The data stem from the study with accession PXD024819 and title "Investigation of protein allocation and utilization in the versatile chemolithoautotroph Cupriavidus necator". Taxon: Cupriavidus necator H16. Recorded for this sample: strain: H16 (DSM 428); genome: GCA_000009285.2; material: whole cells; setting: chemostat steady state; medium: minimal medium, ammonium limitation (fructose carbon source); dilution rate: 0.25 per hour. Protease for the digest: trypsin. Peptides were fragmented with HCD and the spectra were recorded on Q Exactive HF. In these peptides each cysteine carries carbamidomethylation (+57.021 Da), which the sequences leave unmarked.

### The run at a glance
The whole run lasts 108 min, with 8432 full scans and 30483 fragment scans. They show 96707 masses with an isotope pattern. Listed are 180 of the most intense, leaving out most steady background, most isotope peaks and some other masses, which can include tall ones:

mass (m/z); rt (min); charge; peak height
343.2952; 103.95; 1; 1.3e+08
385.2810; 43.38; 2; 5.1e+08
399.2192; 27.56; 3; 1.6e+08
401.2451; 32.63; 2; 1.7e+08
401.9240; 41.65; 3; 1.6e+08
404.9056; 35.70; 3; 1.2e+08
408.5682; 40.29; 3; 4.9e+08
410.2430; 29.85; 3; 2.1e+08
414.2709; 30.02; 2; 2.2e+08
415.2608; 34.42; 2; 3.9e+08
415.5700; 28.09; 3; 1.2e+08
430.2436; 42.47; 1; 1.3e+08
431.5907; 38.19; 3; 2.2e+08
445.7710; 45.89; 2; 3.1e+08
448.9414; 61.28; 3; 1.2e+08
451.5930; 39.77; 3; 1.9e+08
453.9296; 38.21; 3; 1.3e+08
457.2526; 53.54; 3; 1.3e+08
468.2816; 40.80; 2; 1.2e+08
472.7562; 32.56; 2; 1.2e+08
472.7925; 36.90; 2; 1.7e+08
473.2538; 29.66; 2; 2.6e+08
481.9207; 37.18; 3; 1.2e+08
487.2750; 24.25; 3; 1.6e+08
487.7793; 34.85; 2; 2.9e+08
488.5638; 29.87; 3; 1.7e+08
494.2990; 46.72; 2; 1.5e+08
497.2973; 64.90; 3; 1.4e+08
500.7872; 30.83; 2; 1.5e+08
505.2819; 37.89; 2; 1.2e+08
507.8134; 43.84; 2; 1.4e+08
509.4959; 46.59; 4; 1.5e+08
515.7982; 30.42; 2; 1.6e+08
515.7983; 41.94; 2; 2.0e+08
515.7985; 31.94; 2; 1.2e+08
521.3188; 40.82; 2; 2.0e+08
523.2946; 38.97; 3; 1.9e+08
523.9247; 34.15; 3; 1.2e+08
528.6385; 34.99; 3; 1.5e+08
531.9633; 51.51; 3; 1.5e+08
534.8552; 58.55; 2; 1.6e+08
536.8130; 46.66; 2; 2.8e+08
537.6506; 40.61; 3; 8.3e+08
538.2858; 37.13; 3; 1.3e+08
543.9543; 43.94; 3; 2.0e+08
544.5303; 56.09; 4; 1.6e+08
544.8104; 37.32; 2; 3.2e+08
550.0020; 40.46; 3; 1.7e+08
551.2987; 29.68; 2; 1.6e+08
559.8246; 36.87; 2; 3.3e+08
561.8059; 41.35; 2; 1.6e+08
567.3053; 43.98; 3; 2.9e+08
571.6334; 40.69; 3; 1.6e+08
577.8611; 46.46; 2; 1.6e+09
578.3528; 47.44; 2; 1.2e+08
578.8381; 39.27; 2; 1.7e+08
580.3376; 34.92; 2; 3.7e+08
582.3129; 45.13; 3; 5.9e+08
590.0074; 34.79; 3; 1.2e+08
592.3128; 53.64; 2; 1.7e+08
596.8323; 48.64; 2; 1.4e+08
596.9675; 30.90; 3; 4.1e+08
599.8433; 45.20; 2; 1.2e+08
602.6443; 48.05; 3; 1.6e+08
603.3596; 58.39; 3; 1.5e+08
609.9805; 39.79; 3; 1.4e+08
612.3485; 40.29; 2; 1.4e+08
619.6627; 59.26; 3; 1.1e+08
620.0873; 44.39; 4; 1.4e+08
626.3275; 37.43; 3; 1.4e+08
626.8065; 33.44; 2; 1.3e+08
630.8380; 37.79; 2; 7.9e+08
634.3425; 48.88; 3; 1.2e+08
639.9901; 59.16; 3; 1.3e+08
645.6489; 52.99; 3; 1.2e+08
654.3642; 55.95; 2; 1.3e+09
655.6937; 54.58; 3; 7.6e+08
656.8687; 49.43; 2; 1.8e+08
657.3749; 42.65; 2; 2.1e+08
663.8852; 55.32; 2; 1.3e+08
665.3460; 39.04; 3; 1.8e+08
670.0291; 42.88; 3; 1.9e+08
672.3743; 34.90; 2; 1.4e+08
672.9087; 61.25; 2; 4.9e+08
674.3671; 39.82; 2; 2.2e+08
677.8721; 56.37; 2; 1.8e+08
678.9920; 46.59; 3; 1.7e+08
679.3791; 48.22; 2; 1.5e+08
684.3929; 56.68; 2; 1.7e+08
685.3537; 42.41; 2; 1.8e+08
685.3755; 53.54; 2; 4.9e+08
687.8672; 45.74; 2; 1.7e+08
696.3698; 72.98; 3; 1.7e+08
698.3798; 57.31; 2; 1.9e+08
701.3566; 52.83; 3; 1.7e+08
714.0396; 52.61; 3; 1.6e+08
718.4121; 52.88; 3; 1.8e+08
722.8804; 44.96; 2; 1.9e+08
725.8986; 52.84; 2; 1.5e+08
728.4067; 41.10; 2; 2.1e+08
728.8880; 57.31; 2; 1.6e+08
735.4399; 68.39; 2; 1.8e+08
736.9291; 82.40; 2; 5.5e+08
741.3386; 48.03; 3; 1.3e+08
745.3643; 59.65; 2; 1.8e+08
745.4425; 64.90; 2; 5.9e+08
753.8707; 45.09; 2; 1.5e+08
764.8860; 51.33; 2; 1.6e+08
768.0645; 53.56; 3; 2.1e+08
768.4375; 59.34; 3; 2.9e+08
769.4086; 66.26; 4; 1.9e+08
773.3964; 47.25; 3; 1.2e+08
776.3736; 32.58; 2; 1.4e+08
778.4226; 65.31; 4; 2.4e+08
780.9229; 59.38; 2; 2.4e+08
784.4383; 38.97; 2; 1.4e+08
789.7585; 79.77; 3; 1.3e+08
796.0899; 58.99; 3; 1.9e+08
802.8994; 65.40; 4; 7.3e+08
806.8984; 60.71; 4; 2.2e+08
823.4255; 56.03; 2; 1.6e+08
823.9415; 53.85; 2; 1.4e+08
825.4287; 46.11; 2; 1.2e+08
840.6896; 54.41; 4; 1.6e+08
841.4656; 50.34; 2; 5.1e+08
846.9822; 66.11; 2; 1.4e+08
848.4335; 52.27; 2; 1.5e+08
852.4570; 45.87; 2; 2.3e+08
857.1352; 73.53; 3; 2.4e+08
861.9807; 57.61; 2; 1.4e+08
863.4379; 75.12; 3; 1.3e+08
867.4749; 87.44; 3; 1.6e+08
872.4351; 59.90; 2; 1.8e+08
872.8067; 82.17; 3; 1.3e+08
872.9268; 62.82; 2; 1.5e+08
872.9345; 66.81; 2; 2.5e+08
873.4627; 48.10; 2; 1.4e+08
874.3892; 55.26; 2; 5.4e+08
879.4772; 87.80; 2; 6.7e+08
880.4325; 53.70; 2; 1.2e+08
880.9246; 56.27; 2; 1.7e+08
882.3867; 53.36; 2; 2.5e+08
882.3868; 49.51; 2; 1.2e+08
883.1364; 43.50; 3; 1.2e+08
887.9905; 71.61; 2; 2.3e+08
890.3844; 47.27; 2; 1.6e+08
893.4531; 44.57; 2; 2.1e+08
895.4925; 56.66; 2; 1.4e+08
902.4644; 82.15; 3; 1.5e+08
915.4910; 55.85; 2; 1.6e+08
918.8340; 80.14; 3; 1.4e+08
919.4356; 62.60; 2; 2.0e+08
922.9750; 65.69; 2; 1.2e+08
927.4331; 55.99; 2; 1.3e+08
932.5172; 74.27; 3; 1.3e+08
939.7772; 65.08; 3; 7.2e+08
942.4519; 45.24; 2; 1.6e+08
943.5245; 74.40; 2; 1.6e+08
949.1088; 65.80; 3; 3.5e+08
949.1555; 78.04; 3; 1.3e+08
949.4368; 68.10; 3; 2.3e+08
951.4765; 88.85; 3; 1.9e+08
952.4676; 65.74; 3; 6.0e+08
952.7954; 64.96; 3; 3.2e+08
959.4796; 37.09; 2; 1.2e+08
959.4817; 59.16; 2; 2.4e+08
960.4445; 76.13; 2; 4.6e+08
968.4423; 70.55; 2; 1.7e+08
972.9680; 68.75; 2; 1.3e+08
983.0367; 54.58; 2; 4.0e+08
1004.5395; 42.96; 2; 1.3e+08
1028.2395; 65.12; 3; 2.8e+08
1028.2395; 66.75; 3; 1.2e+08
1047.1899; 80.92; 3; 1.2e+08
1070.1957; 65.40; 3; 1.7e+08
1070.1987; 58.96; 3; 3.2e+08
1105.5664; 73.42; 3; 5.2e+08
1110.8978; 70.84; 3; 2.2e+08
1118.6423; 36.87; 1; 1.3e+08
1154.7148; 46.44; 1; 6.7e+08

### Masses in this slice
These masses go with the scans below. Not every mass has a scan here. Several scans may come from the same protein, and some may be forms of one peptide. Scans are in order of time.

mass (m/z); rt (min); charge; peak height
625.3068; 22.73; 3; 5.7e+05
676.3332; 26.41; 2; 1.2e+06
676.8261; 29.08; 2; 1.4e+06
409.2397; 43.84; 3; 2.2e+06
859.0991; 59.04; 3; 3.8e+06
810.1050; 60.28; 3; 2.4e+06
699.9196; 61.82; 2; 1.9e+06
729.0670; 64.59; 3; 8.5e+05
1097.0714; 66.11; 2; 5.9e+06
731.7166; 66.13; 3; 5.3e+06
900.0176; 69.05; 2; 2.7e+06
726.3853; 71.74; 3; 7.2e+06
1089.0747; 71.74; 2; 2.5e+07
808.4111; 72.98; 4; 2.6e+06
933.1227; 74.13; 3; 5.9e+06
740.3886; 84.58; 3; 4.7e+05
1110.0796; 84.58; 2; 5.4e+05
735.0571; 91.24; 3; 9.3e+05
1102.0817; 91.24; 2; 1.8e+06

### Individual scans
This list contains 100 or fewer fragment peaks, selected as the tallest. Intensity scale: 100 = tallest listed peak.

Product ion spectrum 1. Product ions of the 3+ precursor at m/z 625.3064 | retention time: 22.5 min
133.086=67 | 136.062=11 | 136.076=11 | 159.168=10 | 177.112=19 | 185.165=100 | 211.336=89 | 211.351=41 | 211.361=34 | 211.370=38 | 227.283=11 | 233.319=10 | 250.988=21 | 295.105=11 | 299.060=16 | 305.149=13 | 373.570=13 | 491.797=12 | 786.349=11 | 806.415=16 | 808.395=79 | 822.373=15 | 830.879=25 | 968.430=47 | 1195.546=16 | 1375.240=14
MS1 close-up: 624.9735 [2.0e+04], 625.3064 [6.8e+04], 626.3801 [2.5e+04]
Candidate: no confident match

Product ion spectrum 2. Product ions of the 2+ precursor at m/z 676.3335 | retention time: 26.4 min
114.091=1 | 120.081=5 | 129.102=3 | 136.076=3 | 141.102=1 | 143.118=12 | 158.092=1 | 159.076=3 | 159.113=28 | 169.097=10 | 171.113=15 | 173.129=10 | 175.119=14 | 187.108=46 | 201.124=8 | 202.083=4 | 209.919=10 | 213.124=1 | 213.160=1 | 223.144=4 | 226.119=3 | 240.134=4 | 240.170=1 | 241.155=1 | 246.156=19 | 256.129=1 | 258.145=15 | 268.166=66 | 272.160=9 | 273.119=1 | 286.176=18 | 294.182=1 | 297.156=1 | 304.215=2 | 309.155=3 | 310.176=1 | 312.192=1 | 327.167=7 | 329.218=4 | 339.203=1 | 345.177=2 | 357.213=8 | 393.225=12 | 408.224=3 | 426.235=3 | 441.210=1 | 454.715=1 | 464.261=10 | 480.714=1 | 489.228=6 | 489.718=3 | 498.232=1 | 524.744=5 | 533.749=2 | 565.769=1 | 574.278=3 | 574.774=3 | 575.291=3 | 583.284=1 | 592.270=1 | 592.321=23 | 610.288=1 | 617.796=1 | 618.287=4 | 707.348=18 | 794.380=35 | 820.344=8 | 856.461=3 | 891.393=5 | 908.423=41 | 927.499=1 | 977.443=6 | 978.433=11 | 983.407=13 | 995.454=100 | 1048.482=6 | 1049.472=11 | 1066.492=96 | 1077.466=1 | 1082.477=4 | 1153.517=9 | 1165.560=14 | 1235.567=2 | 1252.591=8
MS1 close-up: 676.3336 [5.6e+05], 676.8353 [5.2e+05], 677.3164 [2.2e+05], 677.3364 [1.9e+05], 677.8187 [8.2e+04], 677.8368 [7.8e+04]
Candidate: VSVASNSDQAFAR (prob. 99%)
Assigned peaks: 120.08 imm F; 143.12 int. VA-CO; 158.09 y_1-NH3; 159.08 int. AS; 159.11 a_2; 169.10 b_2-H2O; 171.11 int. VA; 175.12 y_1; 187.11 b_2; 202.08 int. SN; 240.13 int. SVA-H2O; 246.16 y_2; 258.15 int. SVA; 268.17 b_3-H2O; 273.12 int. ASN; 286.18 b_3; 329.22 a_4; 339.20 b_4-H2O; 345.18 int. SVAS; 357.21 b_4; 393.23 y_3; 426.24 b_5-H2O; 454.72 y_8(2+); 464.26 y_4; 489.23 y_9-H2O(2+); 489.72 y_9-NH3(2+); 498.23 y_9(2+); 524.74 y_10-H2O(2+); 533.75 y_10(2+); 574.28 y_11-H2O(2+); 574.77 y_11-NH3(2+); 575.29 y_5-NH3; 583.28 y_11(2+); 592.32 y_5; 617.80 y_12-H2O(2+); 618.29 y_12-NH3(2+); 707.35 y_6; 794.38 y_7; 891.39 y_8-NH3; 908.42 y_8; 977.44 y_9-H2O; 978.43 y_9-NH3; 995.45 y_9; 1048.48 y_10-H2O; 1049.47 y_10-NH3; 1066.49 y_10; 1165.56 y_11; 1235.57 y_12-NH3; 1252.59 y_12
Probable co-eluting peptide: TVAVYSDADADAR, charge 2, m/z 677.32; its peaks: 201.12 b_2; 272.16 b_3; 820.34 y_8; 983.41 y_9; 1082.48 y_10; 1153.52 y_11

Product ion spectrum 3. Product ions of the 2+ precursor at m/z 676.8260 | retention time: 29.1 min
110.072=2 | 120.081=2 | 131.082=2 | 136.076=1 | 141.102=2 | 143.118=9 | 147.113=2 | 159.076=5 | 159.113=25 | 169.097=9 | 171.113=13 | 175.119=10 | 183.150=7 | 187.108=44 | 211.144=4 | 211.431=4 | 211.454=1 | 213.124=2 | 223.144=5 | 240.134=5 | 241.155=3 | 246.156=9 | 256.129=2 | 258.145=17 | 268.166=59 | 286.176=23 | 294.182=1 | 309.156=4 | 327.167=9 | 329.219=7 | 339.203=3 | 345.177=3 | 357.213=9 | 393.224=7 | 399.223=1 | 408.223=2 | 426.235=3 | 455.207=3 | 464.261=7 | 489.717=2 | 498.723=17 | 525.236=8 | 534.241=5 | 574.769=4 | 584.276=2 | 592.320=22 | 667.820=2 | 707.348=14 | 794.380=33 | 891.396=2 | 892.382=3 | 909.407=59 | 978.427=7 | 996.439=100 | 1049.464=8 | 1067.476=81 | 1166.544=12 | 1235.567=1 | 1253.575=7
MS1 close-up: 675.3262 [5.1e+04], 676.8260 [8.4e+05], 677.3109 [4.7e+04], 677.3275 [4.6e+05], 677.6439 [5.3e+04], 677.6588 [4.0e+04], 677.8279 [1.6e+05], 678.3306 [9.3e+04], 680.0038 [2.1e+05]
Relative to scan 2, this peptide measures about 0.99 Da heavier. Shared peaks include scan 2's b_4, y_1, y_2, y_3, y_4, y_5, y_6 and y_7. Moved by the same mass, divided by the ion's charge: that scan's y_8 to 909.41, y_8(2+) to 455.21, y_9 to 996.44, y_9(2+) to 498.72, y_10 to 1067.48.
Candidate: VSVASN[+0.9840]SDQAFAR (prob. 99%)
Assigned peaks: 120.08 imm F; 131.08 int. AS-CO; 143.12 int. VA-CO; 159.08 int. AS; 159.11 a_2; 169.10 b_2-H2O; 171.11 int. VA; 175.12 y_1; 187.11 b_2; 240.13 int. SVA-H2O; 246.16 y_2; 258.15 int. SVA; 268.17 b_3-H2O; 286.18 b_3; 329.22 a_4; 339.20 b_4-H2O; 345.18 int. SVAS; 357.21 b_4; 393.22 y_3; 426.24 b_5-H2O; 455.21 y_8(2+); 464.26 y_4; 489.72 y_9-H2O(2+); 498.72 y_9(2+); 525.24 y_10-H2O(2+); 534.24 y_10(2+); 574.77 y_11-H2O(2+); 592.32 y_5; 667.82 parent-H2O(2+); 707.35 y_6; 794.38 y_7; 891.40 y_8-H2O; 892.38 y_8-NH3; 909.41 y_8; 978.43 y_9-H2O; 996.44 y_9; 1049.46 y_10-H2O; 1067.48 y_10; 1166.54 y_11; 1235.57 y_12-H2O; 1253.58 y_12

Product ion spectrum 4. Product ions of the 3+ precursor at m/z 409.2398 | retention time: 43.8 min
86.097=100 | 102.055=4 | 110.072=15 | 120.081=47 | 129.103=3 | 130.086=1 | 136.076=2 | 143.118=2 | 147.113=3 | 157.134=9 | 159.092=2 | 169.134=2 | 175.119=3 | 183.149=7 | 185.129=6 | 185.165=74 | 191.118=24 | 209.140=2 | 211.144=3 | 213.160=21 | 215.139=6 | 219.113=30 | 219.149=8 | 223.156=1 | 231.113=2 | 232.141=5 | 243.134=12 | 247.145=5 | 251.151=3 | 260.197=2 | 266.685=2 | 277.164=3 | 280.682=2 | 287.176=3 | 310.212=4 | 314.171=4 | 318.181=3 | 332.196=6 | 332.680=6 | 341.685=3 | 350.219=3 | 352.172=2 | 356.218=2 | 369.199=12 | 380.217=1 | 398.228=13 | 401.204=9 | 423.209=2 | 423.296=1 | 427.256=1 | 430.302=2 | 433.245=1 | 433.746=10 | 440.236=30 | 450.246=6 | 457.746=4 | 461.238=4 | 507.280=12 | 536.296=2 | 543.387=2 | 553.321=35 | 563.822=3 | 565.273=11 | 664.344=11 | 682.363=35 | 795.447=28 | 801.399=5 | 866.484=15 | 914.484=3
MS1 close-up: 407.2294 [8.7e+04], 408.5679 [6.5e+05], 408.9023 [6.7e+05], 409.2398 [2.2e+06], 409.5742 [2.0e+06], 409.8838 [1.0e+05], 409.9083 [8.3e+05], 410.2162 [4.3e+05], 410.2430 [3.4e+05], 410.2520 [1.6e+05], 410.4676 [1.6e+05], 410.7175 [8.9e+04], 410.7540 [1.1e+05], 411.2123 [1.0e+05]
Candidate: LVFALELAHRG (prob. 99%)
Assigned peaks: 86.10 imm L/I; 102.06 imm E; 110.07 imm H; 120.08 imm F; 157.13 int. AL-CO; 185.13 int. AL; 185.17 a_2; 191.12 int. FA-CO; 213.16 b_2; 215.14 int. LE-CO; 219.11 int. FA; 219.15 int. VF-CO; 232.14 y_2; 243.13 int. LE; 247.15 int. VF; 277.16 y_5(2+); 314.17 int. ALE; 318.18 int. VFA; 332.20 int. FAL; 332.68 y_6-H2O(2+); 341.69 y_6(2+); 352.17 y_3-NH3; 356.22 int. LEL; 369.20 y_3; 398.23 y_7(2+); 423.21 y_4-NH3; 427.26 int. ALEL; 433.75 y_8(2+); 440.24 y_4; 461.24 int. FALE; 507.28 y_9(2+); 536.30 y_5-NH3; 553.32 y_5; 682.36 y_6; 795.45 y_7; 866.48 y_8

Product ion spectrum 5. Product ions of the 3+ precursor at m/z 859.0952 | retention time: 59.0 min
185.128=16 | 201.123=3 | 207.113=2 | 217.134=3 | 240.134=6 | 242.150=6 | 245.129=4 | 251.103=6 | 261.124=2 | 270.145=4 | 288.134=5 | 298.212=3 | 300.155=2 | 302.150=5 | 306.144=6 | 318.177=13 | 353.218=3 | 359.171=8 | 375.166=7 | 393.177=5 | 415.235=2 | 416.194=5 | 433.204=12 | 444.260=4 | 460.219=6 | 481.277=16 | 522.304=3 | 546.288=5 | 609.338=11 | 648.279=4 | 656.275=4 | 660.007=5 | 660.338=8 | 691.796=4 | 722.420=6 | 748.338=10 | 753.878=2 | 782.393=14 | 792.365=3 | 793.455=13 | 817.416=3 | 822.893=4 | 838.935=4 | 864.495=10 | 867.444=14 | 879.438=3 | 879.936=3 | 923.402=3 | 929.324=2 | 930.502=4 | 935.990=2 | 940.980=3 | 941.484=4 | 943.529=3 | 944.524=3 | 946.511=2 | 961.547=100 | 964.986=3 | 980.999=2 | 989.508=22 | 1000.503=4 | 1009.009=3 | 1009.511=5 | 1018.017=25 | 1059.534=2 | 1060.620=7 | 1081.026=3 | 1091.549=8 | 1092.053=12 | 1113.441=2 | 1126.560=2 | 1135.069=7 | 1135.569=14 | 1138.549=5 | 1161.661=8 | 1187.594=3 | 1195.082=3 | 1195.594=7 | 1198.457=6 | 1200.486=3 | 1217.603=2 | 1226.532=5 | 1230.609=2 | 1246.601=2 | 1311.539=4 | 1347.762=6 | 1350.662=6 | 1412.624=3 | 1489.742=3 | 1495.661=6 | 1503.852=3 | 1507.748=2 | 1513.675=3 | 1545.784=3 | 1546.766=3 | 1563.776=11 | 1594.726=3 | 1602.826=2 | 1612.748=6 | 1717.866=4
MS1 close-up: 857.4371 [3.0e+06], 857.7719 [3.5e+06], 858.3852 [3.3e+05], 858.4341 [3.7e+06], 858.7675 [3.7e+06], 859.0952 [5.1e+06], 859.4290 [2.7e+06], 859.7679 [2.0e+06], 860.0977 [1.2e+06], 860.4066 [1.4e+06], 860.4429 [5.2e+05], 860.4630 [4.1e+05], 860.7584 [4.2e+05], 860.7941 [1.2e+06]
Candidate: IAIDCMGGDHGVSVTVPAAISFLSR selected as M+2 (prob. 90%)
Assigned peaks: 185.13 b_2; 201.12 int. VT; 240.13 int. PAA; 298.21 b_3; 300.16 int. AID; 353.22 int. PAAI; 481.28 y_9(2+); 522.30 y_4; 609.34 y_5; 648.28 b_13-H2O(2+); 722.42 y_6; 748.34 b_15-H2O(2+); 793.46 y_7; 864.50 y_8; 943.53 y_9-H2O; 944.52 y_9-NH3; 961.55 y_9; 1060.62 y_10; 1081.03 y_21(2+); 1138.55 y_22(2+); 1161.66 y_11; 1195.08 y_23(2+); 1195.59 y_23(2+)+i; 1226.53 b_12; 1230.61 y_24(2+); 1347.76 y_13; 1412.62 b_14; 1495.66 b_15-H2O; 1503.85 y_15; 1513.68 b_15; 1594.73 b_16-H2O; 1612.75 b_16

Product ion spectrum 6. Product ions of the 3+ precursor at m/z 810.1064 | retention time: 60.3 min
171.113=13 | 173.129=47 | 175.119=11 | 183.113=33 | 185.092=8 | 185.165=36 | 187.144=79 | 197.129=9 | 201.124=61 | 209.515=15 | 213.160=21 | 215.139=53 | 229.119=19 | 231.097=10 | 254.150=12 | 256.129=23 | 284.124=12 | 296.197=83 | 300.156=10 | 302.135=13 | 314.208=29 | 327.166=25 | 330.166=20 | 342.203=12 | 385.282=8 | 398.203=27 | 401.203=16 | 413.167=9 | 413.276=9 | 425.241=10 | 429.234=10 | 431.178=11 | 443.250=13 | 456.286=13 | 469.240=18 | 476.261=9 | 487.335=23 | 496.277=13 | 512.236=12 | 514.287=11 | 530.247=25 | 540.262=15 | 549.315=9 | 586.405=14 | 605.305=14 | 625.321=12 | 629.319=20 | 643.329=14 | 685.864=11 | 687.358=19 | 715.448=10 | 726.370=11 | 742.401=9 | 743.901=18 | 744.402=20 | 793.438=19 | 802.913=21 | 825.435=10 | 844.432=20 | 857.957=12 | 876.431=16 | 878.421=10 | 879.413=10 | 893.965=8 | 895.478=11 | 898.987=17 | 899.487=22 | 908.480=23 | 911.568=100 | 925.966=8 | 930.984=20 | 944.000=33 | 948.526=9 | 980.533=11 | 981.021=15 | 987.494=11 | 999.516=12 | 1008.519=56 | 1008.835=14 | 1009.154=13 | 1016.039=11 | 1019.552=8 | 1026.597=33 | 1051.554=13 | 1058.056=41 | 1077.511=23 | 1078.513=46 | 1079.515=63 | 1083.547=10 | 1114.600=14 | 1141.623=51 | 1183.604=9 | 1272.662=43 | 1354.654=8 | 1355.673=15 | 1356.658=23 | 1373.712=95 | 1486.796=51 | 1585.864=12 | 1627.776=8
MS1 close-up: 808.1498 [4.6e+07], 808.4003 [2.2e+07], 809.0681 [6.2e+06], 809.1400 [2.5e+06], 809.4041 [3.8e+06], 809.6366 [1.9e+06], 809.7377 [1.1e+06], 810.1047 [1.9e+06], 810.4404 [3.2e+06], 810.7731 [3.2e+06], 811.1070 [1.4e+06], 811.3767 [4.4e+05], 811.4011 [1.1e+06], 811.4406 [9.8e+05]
Candidate: VTIVEATEVITMDDPVEVALRK (prob. 99%)
Assigned peaks: 171.11 int. VA; 173.13 a_2; 183.11 b_2-H2O; 185.17 int. IV-CO; 187.14 int. TI-CO; 197.13 int. PV; 201.12 b_2; 213.16 int. IV; 215.14 int. TI; 229.12 int. VE; 231.10 int. TE; 284.12 int. EAT-H2O; 296.20 b_3-H2O; 300.16 int. VEA; 302.14 int. EAT; 314.21 b_3; 330.17 int. TEV; 342.20 int. IVE; 385.28 a_4; 401.20 int. VEAT; 413.28 b_4; 425.24 int. PVEV; 431.18 int. EATE; 443.25 int. TIVE; 456.29 y_8(2+); 487.34 y_4; 496.28 int. PVEVA; 586.41 y_5; 687.36 y_12(2+); 715.45 y_6; 743.90 y_13(2+); 744.40 y_13(2+)+i; 793.44 y_14(2+); 825.44 b_8-H2O; 857.96 y_15(2+); 908.48 y_16(2+); 911.57 y_8; 944.00 y_17(2+); 999.52 y_18-H2O(2+); 1008.52 y_18(2+); 1026.60 y_9; 1058.06 y_19(2+); 1114.60 y_20(2+); 1141.62 y_10; 1272.66 y_11; 1373.71 y_12; 1486.80 y_13; 1585.86 y_14

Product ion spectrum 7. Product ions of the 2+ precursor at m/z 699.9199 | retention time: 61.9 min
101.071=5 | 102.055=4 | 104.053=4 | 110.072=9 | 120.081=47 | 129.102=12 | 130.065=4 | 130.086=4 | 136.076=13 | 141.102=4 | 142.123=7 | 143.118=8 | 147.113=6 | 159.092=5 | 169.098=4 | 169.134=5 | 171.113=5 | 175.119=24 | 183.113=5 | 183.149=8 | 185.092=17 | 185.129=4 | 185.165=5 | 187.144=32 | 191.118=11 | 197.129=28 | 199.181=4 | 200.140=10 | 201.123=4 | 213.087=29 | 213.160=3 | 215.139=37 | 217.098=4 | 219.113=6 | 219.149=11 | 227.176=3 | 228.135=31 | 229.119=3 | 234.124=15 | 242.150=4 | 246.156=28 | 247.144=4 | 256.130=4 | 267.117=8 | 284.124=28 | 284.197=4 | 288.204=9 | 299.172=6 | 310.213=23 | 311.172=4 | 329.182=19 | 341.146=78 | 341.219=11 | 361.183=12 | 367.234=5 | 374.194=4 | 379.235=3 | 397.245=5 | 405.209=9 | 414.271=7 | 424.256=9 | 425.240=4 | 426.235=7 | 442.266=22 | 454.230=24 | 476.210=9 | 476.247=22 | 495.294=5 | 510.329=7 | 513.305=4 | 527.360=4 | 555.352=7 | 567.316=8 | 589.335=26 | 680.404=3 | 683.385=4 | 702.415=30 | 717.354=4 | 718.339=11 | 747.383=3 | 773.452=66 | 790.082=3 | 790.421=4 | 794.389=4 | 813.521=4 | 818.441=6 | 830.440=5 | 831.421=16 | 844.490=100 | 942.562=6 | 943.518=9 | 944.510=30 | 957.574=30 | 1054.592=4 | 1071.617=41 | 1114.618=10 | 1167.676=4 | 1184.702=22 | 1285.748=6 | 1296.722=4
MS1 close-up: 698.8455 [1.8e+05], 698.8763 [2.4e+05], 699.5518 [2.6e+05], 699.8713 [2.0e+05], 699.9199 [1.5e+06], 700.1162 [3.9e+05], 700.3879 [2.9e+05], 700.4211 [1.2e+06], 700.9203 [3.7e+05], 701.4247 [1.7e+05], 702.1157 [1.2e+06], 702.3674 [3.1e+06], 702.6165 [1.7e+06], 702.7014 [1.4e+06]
Candidate: ITLNLAALLATER (prob. 99%)
Assigned peaks: 102.06 imm E; 175.12 y_1; 185.13 int. LA; 187.14 a_2; 197.13 b_2-H2O; 199.18 int. LL-CO; 200.14 int. LN-CO; 215.14 b_2; 227.18 int. LL; 228.14 int. LN; 299.17 int. NLA; 310.21 b_3-H2O; 311.17 int. TLN-H2O; 329.18 int. TLN; 341.22 int. LNL; 405.21 y_3; 414.27 a_4; 424.26 b_4-H2O; 425.24 b_4-NH3; 442.27 b_4; 476.25 y_4; 527.36 a_5; 555.35 b_5; 589.34 y_5; 680.40 b_7-NH3; 702.42 y_6; 773.45 y_7; 844.49 y_8; 957.57 y_9; 1054.59 y_10-NH3; 1071.62 y_10; 1167.68 y_11-NH3; 1184.70 y_11; 1285.75 y_12

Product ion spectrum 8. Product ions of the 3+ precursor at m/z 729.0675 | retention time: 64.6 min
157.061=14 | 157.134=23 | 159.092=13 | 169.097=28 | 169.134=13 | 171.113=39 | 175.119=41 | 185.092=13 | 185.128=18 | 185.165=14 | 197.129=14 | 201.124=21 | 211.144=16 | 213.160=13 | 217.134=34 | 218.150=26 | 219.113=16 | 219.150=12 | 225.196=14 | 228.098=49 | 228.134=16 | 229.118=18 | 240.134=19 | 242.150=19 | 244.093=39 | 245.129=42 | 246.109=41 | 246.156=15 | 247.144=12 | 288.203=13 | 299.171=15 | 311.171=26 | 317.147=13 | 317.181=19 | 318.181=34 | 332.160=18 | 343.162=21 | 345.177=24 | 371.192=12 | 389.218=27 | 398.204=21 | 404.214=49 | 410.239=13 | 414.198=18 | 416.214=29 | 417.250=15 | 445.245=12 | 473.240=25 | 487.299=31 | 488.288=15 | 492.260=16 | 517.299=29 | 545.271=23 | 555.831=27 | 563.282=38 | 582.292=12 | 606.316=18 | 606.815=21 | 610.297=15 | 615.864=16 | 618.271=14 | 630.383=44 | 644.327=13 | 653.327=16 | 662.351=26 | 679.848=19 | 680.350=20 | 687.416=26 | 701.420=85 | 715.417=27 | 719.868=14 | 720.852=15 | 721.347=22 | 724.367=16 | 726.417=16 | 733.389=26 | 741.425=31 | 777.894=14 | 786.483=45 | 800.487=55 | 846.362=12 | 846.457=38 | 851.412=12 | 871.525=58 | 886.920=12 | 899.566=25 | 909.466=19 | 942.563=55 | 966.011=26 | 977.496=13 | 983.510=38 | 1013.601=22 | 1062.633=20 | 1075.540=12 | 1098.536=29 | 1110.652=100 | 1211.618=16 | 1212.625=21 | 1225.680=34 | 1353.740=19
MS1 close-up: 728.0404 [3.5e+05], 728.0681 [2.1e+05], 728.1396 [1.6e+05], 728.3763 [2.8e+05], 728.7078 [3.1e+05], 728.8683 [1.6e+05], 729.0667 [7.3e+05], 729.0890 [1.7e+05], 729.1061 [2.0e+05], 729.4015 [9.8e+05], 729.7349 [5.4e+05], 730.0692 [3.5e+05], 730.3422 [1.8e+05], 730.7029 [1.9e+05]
Candidate: SSAVAFVAVQDPAAAVALLGEAK (prob. 99%)
Assigned peaks: 157.06 b_2-H2O; 201.12 y_2-NH3; 218.15 y_2; 228.10 b_3-H2O; 240.13 int. PAA; 242.15 int. AVA; 246.11 b_3; 299.17 int. AVQ; 311.17 int. PAAA; 317.18 a_4; 318.18 int. VAF; 343.16 int. VQD; 345.18 b_4; 371.19 int. LGEA; 389.22 int. AVAF; 398.20 b_5-H2O; 404.21 y_4; 410.24 int. PAAAV; 414.20 int. AVQD; 416.21 b_5; 417.25 int. VAFV; 517.30 y_5; 545.27 b_6-H2O; 555.83 y_12(2+); 563.28 b_6; 630.38 y_6; 662.35 b_7; 701.42 y_7; 733.39 b_8; 800.49 y_8; 871.53 y_9; 942.56 y_10; 1013.60 y_11; 1075.54 b_11; 1110.65 y_12; 1225.68 y_13; 1353.74 y_14
Probable co-eluting peptide: DLPAYIVSAGLALR, charge 2, m/z 729.92; its peaks: 175.12 y_1; 229.12 b_2; 288.20 y_2; 687.42 y_7; 786.48 y_8; 899.57 y_9; 1062.63 y_10

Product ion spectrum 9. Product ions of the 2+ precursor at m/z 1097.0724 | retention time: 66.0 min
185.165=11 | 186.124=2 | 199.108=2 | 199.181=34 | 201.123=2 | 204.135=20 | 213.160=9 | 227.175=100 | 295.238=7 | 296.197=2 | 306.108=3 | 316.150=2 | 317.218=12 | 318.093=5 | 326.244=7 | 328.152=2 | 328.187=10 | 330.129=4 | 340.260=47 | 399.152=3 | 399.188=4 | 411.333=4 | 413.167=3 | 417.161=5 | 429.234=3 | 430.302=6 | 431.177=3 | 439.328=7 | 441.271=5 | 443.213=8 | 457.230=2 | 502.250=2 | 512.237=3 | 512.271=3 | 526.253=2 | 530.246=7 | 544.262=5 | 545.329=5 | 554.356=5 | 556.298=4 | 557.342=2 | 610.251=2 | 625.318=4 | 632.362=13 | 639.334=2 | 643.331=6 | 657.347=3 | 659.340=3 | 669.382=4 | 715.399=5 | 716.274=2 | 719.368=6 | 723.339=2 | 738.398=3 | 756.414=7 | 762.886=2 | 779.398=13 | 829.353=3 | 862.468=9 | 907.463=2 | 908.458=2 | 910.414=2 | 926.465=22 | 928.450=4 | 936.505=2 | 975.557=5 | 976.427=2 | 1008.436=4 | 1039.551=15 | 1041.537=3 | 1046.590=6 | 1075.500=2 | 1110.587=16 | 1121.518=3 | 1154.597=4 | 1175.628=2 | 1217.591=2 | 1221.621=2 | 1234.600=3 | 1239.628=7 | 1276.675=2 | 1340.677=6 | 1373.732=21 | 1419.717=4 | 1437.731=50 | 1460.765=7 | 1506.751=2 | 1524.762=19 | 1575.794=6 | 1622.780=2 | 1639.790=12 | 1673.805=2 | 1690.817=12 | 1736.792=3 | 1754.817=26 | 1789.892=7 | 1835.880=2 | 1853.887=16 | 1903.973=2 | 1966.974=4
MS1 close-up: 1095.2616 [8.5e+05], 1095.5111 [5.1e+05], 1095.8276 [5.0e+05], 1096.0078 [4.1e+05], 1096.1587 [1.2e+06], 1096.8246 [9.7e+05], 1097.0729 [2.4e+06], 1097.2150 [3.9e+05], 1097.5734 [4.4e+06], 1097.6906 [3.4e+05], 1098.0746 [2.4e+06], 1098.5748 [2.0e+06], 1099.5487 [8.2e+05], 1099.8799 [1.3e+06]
Candidate: ILIVDDSPTEALFM[+15.9949]SDLLGK (prob. 99%)
Assigned peaks: 185.17 int. IV-CO; 186.12 y_2-H2O; 199.11 int. PT; 199.18 a_2; 204.14 y_2; 213.16 int. IV; 227.18 b_2; 316.15 int. SDL; 317.22 y_3; 318.09 int. DDS; 326.24 int. LIV; 328.15 int. PTE; 328.19 int. IVD; 330.13 int. VDD; 340.26 b_3; 399.19 int. PTEA; 411.33 a_4; 417.16 int. VDDS; 429.23 int. SDLL; 430.30 y_4; 439.33 b_4; 441.27 int. LIVD; 443.21 int. IVDD; 512.27 int. PTEAL; 545.33 y_5; 554.36 b_5; 632.36 y_6; 659.34 int. PTEALF; 669.38 b_6; 715.40 y_7-CH4SO; 719.37 y_13(2+); 738.40 b_7-H2O; 756.41 b_7; 762.89 y_14(2+); 779.40 y_7; 862.47 y_8-CH4SO; 908.46 y_8-H2O; 926.47 y_8; 936.51 b_9-H2O; 975.56 y_9-CH4SO; 1039.55 y_9; 1046.59 y_10-CH4SO; 1110.59 y_10; 1154.60 b_11; 1175.63 y_11-CH4SO; 1221.62 y_11-H2O; 1239.63 y_11; 1276.68 y_12-CH4SO; 1340.68 y_12; 1373.73 y_13-CH4SO; 1419.72 y_13-H2O; 1437.73 y_13; 1460.77 y_14-CH4SO; 1506.75 y_14-H2O; 1524.76 y_14; 1575.79 y_15-CH4SO; 1639.79 y_15; 1690.82 y_16-CH4SO; 1736.79 y_16-H2O; 1754.82 y_16; 1789.89 y_17-CH4SO; 1835.88 y_17-H2O; 1853.89 y_17; 1966.97 y_18

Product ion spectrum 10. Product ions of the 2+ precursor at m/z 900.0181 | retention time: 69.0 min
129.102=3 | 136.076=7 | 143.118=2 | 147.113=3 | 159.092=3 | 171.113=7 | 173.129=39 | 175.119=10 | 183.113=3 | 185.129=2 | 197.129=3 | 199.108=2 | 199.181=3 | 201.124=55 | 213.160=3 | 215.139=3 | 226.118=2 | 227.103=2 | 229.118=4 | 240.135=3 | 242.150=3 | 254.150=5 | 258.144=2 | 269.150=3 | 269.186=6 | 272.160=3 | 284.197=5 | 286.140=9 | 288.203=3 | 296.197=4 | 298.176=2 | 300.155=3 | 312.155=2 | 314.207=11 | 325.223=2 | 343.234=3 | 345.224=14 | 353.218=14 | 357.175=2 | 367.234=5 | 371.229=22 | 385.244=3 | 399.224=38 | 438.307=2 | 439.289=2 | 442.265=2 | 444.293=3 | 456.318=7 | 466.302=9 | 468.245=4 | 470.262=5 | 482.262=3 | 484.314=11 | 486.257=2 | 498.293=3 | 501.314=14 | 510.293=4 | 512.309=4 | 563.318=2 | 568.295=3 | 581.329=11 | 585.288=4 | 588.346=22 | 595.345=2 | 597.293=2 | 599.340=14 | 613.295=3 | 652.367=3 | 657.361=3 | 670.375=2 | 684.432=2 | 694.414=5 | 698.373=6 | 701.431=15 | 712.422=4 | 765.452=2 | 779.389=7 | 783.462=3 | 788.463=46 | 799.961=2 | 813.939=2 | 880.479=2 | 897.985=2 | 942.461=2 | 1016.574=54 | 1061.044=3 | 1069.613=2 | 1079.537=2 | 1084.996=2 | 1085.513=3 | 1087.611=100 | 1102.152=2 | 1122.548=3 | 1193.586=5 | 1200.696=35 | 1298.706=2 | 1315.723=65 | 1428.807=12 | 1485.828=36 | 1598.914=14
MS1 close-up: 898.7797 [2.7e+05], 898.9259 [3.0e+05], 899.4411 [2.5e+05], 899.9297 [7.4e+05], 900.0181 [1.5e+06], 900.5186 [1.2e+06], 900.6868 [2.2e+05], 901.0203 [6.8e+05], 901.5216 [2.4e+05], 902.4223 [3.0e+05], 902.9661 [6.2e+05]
Candidate: TVLGLDIADLSLSGVGLR (prob. 99%)
Assigned peaks: 143.12 int. LG-CO; 171.11 int. LG; 173.13 a_2; 175.12 y_1; 183.11 b_2-H2O; 185.13 int. IA; 201.12 b_2; 213.16 int. VL; 229.12 int. LD; 240.14 int. LSG-H2O; 258.14 int. LSG; 284.20 int. LGL; 286.14 int. GLD; 288.20 y_2; 296.20 b_3-H2O; 300.16 int. DIA; 314.21 b_3; 343.23 a_4; 345.22 y_3; 353.22 b_4-H2O; 371.23 b_4; 399.22 int. LGLD; 444.29 y_4; 456.32 a_5; 466.30 b_5-H2O; 484.31 b_5; 501.31 y_5; 581.33 b_6-H2O; 588.35 y_6; 599.34 b_6; 684.43 a_7; 694.41 b_7-H2O; 701.43 y_7; 712.42 b_7; 765.45 b_8-H2O; 783.46 b_8; 788.46 y_8; 799.96 y_16(2+); 880.48 b_9-H2O; 1016.57 y_10; 1087.61 y_11; 1200.70 y_12; 1315.72 y_13; 1428.81 y_14; 1485.83 y_15; 1598.91 y_16

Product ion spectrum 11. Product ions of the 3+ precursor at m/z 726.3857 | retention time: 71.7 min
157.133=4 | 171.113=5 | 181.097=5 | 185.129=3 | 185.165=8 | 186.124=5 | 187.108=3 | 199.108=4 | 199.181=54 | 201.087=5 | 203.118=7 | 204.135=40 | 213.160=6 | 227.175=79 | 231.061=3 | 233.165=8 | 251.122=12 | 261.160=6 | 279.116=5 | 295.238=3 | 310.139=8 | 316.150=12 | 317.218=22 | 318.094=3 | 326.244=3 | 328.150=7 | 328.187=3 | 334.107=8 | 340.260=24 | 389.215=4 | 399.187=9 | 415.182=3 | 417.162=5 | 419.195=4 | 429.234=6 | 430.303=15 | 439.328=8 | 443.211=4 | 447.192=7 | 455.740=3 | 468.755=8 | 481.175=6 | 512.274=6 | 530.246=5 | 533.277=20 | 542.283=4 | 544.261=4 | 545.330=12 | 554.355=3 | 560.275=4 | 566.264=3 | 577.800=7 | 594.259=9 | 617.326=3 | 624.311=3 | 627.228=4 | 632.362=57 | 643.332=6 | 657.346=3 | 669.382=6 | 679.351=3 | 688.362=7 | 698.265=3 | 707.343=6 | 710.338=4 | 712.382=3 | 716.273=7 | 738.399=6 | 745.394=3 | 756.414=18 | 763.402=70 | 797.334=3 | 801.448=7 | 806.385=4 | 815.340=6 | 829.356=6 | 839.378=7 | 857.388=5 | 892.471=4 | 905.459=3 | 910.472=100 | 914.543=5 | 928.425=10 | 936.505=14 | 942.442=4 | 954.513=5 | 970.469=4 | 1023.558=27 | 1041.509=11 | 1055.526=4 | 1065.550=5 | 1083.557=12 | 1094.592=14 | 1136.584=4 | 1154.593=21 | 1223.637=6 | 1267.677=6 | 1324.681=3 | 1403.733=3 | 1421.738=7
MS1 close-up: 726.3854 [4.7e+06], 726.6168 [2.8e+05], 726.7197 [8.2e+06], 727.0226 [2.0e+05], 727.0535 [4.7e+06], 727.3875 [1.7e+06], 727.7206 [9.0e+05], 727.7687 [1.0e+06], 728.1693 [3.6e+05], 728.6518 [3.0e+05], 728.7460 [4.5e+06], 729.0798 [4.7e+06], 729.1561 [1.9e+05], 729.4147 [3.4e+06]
Relative to scan 9, this peptide measures about 15.99 Da lighter. The peaks in common include that scan's b_6, b_7, b_11, y_2, y_3, y_4, y_5 and y_6. Moved by the same mass: that scan's y_7 to 763.40, y_8 to 910.47, y_9 to 1023.56, y_10 to 1094.59, y_11 to 1223.64.
Candidate: ILIVDDSPTEALFMSDLLGK (prob. 99%)
Assigned peaks: 157.13 int. AL-CO; 171.11 int. LG; 181.10 int. PT-H2O; 185.13 int. AL; 185.17 int. IV-CO; 186.12 y_2-H2O; 187.11 y_2-NH3; 199.11 int. PT; 199.18 a_2; 201.09 int. EA; 204.14 y_2; 213.16 int. IV; 227.18 b_2; 231.06 int. DD; 233.17 int. LF-CO; 251.12 int. FM-CO; 261.16 int. LF; 279.12 int. FM; 310.14 int. PTE-H2O; 316.15 int. SDL; 317.22 y_3; 318.09 int. DDS; 326.24 int. LIV; 328.15 int. PTE; 328.19 int. IVD; 334.11 int. MSD; 340.26 b_3; 399.19 int. PTEA; 415.18 int. SPTE; 417.16 int. VDDS; 429.23 int. SDLL; 430.30 y_4; 439.33 b_4; 443.21 int. IVDD; 447.19 int. MSDL; 455.74 y_8(2+); 481.18 int. FMSD; 512.27 int. PTEAL; 545.33 y_5; 554.36 b_5; 632.36 y_6; 669.38 b_6; 738.40 b_7-H2O; 745.39 y_7-H2O; 756.41 b_7; 763.40 y_7; 910.47 y_8; 936.51 b_9-H2O; 954.51 b_9; 1023.56 y_9; 1065.55 b_10-H2O; 1083.56 b_10; 1094.59 y_10; 1136.58 b_11-H2O; 1154.59 b_11; 1223.64 y_11; 1267.68 b_12; 1324.68 y_12; 1403.73 y_13-H2O; 1421.74 y_13

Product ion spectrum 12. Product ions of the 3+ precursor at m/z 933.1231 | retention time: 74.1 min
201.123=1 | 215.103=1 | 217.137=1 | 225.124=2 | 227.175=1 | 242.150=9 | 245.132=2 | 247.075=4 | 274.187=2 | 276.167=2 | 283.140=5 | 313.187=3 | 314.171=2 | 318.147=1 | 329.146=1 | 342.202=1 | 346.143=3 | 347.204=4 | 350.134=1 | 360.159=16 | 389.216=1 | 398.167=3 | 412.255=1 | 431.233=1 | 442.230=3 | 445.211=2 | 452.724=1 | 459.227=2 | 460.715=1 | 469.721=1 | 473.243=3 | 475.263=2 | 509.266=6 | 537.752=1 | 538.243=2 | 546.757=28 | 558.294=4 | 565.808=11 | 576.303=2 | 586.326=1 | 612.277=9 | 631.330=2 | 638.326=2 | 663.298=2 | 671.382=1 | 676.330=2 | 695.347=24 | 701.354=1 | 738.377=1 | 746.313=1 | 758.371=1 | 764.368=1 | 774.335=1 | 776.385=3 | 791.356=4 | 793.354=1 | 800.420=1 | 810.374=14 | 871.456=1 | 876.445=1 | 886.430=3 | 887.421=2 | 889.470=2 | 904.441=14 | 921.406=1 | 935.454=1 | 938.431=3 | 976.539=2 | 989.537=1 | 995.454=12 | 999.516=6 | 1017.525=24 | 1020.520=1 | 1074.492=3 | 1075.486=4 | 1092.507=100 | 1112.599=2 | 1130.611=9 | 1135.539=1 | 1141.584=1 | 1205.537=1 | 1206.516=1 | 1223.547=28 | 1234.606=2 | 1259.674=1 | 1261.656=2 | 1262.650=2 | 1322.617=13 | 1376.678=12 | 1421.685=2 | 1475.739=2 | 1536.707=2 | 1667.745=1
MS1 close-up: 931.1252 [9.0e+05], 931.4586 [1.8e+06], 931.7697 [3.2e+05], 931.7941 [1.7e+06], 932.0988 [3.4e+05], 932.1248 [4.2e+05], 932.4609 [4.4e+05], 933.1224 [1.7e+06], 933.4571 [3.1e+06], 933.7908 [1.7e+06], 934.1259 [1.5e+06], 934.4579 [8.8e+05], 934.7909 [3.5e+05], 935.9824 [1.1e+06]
Candidate: LQAESFDLILMDVVMPGQN[+0.9840]GYQATR (prob. 99%)
Assigned peaks: 215.10 int. DV; 217.14 int. LM-CO; 225.12 b_2-NH3; 227.18 int. LI; 242.15 b_2; 245.13 int. LM; 247.08 int. MD; 276.17 y_2; 283.14 int. PGQ; 313.19 b_3; 314.17 int. DVV; 329.15 int. QAE; 342.20 int. DLI; 346.14 int. MDV; 347.20 y_3; 350.13 int. SFD; 360.16 int. LMD; 398.17 int. PGQN[+0.9840]; 442.23 b_4; 445.21 int. MDVV; 459.23 int. LMDV; 460.72 y_8-H2O(2+); 469.72 y_8(2+); 473.24 int. ILMD; 475.26 y_4; 537.75 y_10-H2O(2+); 538.24 y_10-NH3(2+); 546.76 y_10(2+); 612.28 y_11(2+); 638.33 y_5; 676.33 b_6; 695.35 y_6; 774.34 b_7-NH3; 791.36 b_7; 793.35 y_7-NH3; 810.37 y_7; 876.45 a_8; 886.43 b_8-H2O; 887.42 b_8-NH3; 904.44 b_8; 921.41 y_8-NH3; 938.43 y_8; 989.54 a_9; 995.45 y_9; 999.52 b_9-H2O; 1017.53 b_9; 1074.49 y_10-H2O; 1075.49 y_10-NH3; 1092.51 y_10; 1112.60 b_10-H2O; 1130.61 b_10; 1205.54 y_11-H2O; 1206.52 y_11-NH3; 1223.55 y_11; 1261.66 b_11; 1262.65 b_11+i; 1322.62 y_12; 1376.68 b_12; 1421.69 y_13; 1475.74 b_13; 1536.71 y_14; 1667.75 y_15

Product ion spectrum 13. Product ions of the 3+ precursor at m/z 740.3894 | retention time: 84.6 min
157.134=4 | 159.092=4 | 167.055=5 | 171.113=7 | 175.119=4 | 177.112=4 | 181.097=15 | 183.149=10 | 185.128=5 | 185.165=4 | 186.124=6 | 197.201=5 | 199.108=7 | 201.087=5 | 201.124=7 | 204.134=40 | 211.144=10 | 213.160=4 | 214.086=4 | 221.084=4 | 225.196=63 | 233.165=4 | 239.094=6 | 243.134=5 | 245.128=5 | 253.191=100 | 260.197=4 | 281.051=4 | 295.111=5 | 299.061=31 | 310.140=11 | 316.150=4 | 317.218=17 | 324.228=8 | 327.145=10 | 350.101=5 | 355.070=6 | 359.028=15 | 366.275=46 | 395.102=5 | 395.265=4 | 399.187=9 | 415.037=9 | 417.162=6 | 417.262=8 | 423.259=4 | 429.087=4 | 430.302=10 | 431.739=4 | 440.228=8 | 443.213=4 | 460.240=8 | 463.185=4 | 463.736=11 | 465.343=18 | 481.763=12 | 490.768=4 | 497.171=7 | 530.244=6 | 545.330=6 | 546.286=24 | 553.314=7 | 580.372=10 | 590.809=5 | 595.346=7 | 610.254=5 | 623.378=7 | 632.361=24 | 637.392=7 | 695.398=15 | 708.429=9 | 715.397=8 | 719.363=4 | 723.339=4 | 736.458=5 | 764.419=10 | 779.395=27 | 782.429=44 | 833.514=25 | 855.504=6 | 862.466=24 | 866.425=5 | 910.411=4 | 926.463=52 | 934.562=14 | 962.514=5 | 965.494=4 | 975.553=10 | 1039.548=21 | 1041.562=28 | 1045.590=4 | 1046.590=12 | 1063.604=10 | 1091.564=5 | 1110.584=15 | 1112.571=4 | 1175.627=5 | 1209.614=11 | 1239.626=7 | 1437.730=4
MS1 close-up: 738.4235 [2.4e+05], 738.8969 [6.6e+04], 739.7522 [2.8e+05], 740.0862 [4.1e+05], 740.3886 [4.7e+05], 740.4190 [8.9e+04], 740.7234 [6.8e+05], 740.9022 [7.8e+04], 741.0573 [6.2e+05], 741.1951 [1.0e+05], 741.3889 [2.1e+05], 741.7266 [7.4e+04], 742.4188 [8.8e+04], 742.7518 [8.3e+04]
Against scan 9, the neutral mass is about 26.02 Da heavier. Recurring here: scan 9's y_6, y_7, y_8, y_9, y_10, y_11, y_13 and y_13(2+). Moved by the same mass: scan 9's b_2 to 253.19, b_3 to 366.28, b_4 to 465.34, b_5 to 580.37, b_6 to 695.40.
Candidate: [+26.0157]-ILIVDDSPTEALFM[+15.9949]SDLLGK (prob. 90%)
Assigned peaks: 157.13 int. AL-CO; 171.11 int. LG; 181.10 int. PT-H2O; 185.13 int. AL; 185.17 int. IV-CO; 186.12 y_2-H2O; 199.11 int. PT; 201.09 int. EA; 204.13 y_2; 213.16 int. IV; 225.20 a_2; 253.19 b_2; 295.11 int. FM[+15.9949]; 316.15 int. SDL; 317.22 y_3; 350.10 int. M[+15.9949]SD; 366.28 b_3; 399.19 int. PTEA; 417.16 int. VDDS; 430.30 y_4; 431.74 y_8-CH4SO(2+); 443.21 int. IVDD; 463.19 int. M[+15.9949]SDL; 463.74 y_8(2+); 465.34 b_4; 497.17 int. FM[+15.9949]SD; 545.33 y_5; 580.37 b_5; 632.36 y_6; 695.40 b_6; 715.40 y_7-CH4SO; 719.36 y_13(2+); 764.42 b_7-H2O; 779.40 y_7; 782.43 b_7; 862.47 y_8-CH4SO; 926.46 y_8; 962.51 b_9-H2O; 975.55 y_9-CH4SO; 1039.55 y_9; 1046.59 y_10-CH4SO; 1091.56 b_10-H2O; 1110.58 y_10; 1175.63 y_11-CH4SO; 1239.63 y_11; 1437.73 y_13

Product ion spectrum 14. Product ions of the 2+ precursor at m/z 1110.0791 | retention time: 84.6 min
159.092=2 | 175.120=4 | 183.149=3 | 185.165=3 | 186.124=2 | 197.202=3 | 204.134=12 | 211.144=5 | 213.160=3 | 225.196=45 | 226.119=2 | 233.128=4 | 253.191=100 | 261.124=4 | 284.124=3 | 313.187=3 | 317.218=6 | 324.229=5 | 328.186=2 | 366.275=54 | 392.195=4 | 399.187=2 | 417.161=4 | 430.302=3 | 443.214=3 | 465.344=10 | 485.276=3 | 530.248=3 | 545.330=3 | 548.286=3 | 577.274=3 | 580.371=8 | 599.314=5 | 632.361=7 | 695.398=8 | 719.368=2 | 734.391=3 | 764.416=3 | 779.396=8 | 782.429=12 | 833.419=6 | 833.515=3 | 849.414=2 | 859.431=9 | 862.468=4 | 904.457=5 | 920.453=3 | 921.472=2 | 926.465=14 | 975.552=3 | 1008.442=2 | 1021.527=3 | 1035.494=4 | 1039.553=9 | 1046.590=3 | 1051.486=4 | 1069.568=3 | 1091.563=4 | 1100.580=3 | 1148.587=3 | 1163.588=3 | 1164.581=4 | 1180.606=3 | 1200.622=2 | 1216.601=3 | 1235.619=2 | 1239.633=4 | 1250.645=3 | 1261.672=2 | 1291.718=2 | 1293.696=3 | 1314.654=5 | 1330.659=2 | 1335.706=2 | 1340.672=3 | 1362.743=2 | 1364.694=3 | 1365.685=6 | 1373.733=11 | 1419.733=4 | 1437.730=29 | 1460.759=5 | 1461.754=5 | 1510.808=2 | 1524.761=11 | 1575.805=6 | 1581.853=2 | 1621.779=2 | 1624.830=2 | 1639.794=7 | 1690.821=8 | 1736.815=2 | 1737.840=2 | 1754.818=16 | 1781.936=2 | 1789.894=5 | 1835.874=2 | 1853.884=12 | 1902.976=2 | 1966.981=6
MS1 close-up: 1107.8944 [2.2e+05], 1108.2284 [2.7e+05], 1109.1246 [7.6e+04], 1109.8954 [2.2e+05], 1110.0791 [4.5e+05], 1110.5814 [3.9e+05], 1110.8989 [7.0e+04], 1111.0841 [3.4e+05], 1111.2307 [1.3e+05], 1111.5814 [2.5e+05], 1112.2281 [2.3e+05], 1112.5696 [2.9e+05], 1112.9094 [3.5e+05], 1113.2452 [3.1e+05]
Same neutral mass as scan 13, at another charge and at about the same time. Shared peaks include that scan's y_5, y_6, y_7, y_8, y_9, y_11, y_13 and y_13(2+).
Candidate: [+26.0157]-ILIVDDSPTEALFM[+15.9949]SDLLGK (prob. 85%); else anything else (prob. 15%)
Assigned peaks: 185.17 int. IV-CO; 186.12 y_2-H2O; 204.13 y_2; 213.16 int. IV; 225.20 a_2; 253.19 b_2; 317.22 y_3; 328.19 int. IVD; 366.28 b_3; 399.19 int. PTEA; 417.16 int. VDDS; 430.30 y_4; 443.21 int. IVDD; 465.34 b_4; 545.33 y_5; 580.37 b_5; 632.36 y_6; 695.40 b_6; 719.37 y_13(2+); 764.42 b_7-H2O; 779.40 y_7; 782.43 b_7; 862.47 y_8-CH4SO; 926.47 y_8; 975.55 y_9-CH4SO; 1039.55 y_9; 1046.59 y_10-CH4SO; 1091.56 b_10-H2O; 1180.61 b_11; 1239.63 y_11; 1293.70 b_12; 1340.67 y_12; 1373.73 y_13-CH4SO; 1437.73 y_13; 1460.76 y_14-CH4SO; 1461.75 y_14-CH4SO+i; 1524.76 y_14; 1621.78 y_15-H2O; 1639.79 y_15; 1690.82 y_16-CH4SO; 1736.82 y_16-H2O; 1754.82 y_16; 1789.89 y_17-CH4SO; 1835.87 y_17-H2O; 1853.88 y_17; 1902.98 y_18-CH4SO; 1966.98 y_18

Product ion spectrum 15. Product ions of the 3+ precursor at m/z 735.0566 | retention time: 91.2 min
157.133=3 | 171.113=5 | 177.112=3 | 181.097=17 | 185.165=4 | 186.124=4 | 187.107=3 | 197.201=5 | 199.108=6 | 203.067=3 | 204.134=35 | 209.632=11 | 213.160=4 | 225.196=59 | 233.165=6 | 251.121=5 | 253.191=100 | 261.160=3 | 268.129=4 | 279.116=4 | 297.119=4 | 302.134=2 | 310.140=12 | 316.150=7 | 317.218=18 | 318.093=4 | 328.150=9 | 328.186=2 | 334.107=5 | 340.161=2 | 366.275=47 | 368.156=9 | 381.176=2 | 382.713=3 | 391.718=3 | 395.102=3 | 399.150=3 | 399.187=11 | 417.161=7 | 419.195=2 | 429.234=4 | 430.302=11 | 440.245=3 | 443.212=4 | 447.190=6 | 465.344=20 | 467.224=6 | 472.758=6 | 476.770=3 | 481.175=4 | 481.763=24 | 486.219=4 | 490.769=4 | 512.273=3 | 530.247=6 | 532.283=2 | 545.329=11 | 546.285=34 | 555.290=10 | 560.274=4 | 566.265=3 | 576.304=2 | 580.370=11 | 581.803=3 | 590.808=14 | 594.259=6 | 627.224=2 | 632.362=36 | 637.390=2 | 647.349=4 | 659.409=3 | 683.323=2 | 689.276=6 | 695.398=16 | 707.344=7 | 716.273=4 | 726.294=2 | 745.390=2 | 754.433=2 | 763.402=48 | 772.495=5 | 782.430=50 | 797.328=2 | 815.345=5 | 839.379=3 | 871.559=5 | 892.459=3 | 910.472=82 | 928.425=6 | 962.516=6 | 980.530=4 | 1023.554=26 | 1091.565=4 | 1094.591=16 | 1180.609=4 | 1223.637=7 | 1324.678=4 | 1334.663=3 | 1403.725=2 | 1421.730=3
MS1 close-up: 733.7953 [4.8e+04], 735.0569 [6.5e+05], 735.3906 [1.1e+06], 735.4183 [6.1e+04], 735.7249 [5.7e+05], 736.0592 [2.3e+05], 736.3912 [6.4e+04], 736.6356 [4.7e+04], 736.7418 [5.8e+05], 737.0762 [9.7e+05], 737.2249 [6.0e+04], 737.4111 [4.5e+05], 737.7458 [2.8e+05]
Relative to scan 14, this peptide measures about 16.00 Da lighter. The peaks in common include scan 14's b_6, b_7, b_11, y_2, y_3, y_4, y_5 and y_6. Moved by the same mass: that scan's y_7 to 763.40, y_8 to 910.47, y_9 to 1023.55, y_11 to 1223.64, y_12 to 1324.68.
Candidate: [+26.0157]-ILIVDDSPTEALFMSDLLGK (prob. 90%)
Assigned peaks: 171.11 int. LG; 181.10 int. PT-H2O; 185.17 int. IV-CO; 186.12 y_2-H2O; 187.11 y_2-NH3; 199.11 int. PT; 203.07 int. DS; 204.13 y_2; 213.16 int. IV; 225.20 a_2; 233.17 int. LF-CO; 251.12 int. FM-CO; 253.19 b_2; 261.16 int. LF; 279.12 int. FM; 302.13 int. TEA; 310.14 int. PTE-H2O; 316.15 int. SDL; 317.22 y_3; 318.09 int. DDS; 328.15 int. PTE; 328.19 int. IVD; 334.11 int. MSD; 366.28 b_3; 399.19 int. PTEA; 417.16 int. VDDS; 429.23 int. SDLL; 430.30 y_4; 443.21 int. IVDD; 447.19 int. MSDL; 465.34 b_4; 481.18 int. FMSD; 512.27 int. PTEAL; 545.33 y_5; 580.37 b_5; 632.36 y_6; 695.40 b_6; 745.39 y_7-H2O; 754.43 a_7; 763.40 y_7; 782.43 b_7; 892.46 y_8-H2O; 910.47 y_8; 962.52 b_9-H2O; 980.53 b_9; 1023.55 y_9; 1091.57 b_10-H2O; 1094.59 y_10; 1180.61 b_11; 1223.64 y_11; 1324.68 y_12; 1403.73 y_13-H2O; 1421.73 y_13

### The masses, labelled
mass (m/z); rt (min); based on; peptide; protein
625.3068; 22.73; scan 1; unlabelled; -
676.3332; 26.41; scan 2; VSVASNSDQAFAR; pilH
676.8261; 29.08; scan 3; VSVASN[+0.9840]SDQAFAR; pilH
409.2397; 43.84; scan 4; LVFALELAHRG; ycgR
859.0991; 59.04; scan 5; IAIDCMGGDHGVSVTVPAAISFLSR selected as M+2; plsX
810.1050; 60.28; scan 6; VTIVEATEVITMDDPVEVALRK; plsX
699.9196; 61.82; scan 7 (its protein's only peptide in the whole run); ITLNLAALLATER; pgl (rests on one peptide)
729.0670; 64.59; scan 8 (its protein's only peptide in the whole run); SSAVAFVAVQDPAAAVALLGEAK; FAD-dependent oxidoreductase (Q0K202) (rests on one peptide)
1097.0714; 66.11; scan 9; ILIVDDSPTEALFM[+15.9949]SDLLGK; pilH
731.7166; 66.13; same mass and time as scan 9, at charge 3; ILIVDDSPTEALFM[+15.9949]SDLLGK; pilH
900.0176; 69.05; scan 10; TVLGLDIADLSLSGVGLR; ycgR
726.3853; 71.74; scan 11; ILIVDDSPTEALFMSDLLGK; pilH
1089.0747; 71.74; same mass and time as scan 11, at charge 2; ILIVDDSPTEALFMSDLLGK; pilH
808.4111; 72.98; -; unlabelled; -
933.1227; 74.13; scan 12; LQAESFDLILMDVVMPGQN[+0.9840]GYQATR; pilH
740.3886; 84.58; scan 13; [+26.0157]-ILIVDDSPTEALFM[+15.9949]SDLLGK; pilH
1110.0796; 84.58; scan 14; [+26.0157]-ILIVDDSPTEALFM[+15.9949]SDLLGK; pilH
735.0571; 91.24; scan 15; [+26.0157]-ILIVDDSPTEALFMSDLLGK; pilH
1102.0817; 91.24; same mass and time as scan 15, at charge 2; [+26.0157]-ILIVDDSPTEALFMSDLLGK; pilH

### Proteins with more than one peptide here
- Scans 2, 3, 9, 11, 12, 13, 14 and 15: 3 peptides of Response regulator (pilH, Q0KDN6). These scans cover residues 7-26 and 31-68 of its 123 residues.
- Scans 4 and 10: 2 peptides of Flagellar brake protein YcgR (ycgR, Q0JY46). These scans cover residues 192-209 and 277-287 of its 287 residues.
- Scans 5 and 6: 2 peptides of Phosphate acyltransferase (plsX, Q0K8L8). These scans cover residues 5-29 and 59-80 of its 359 residues.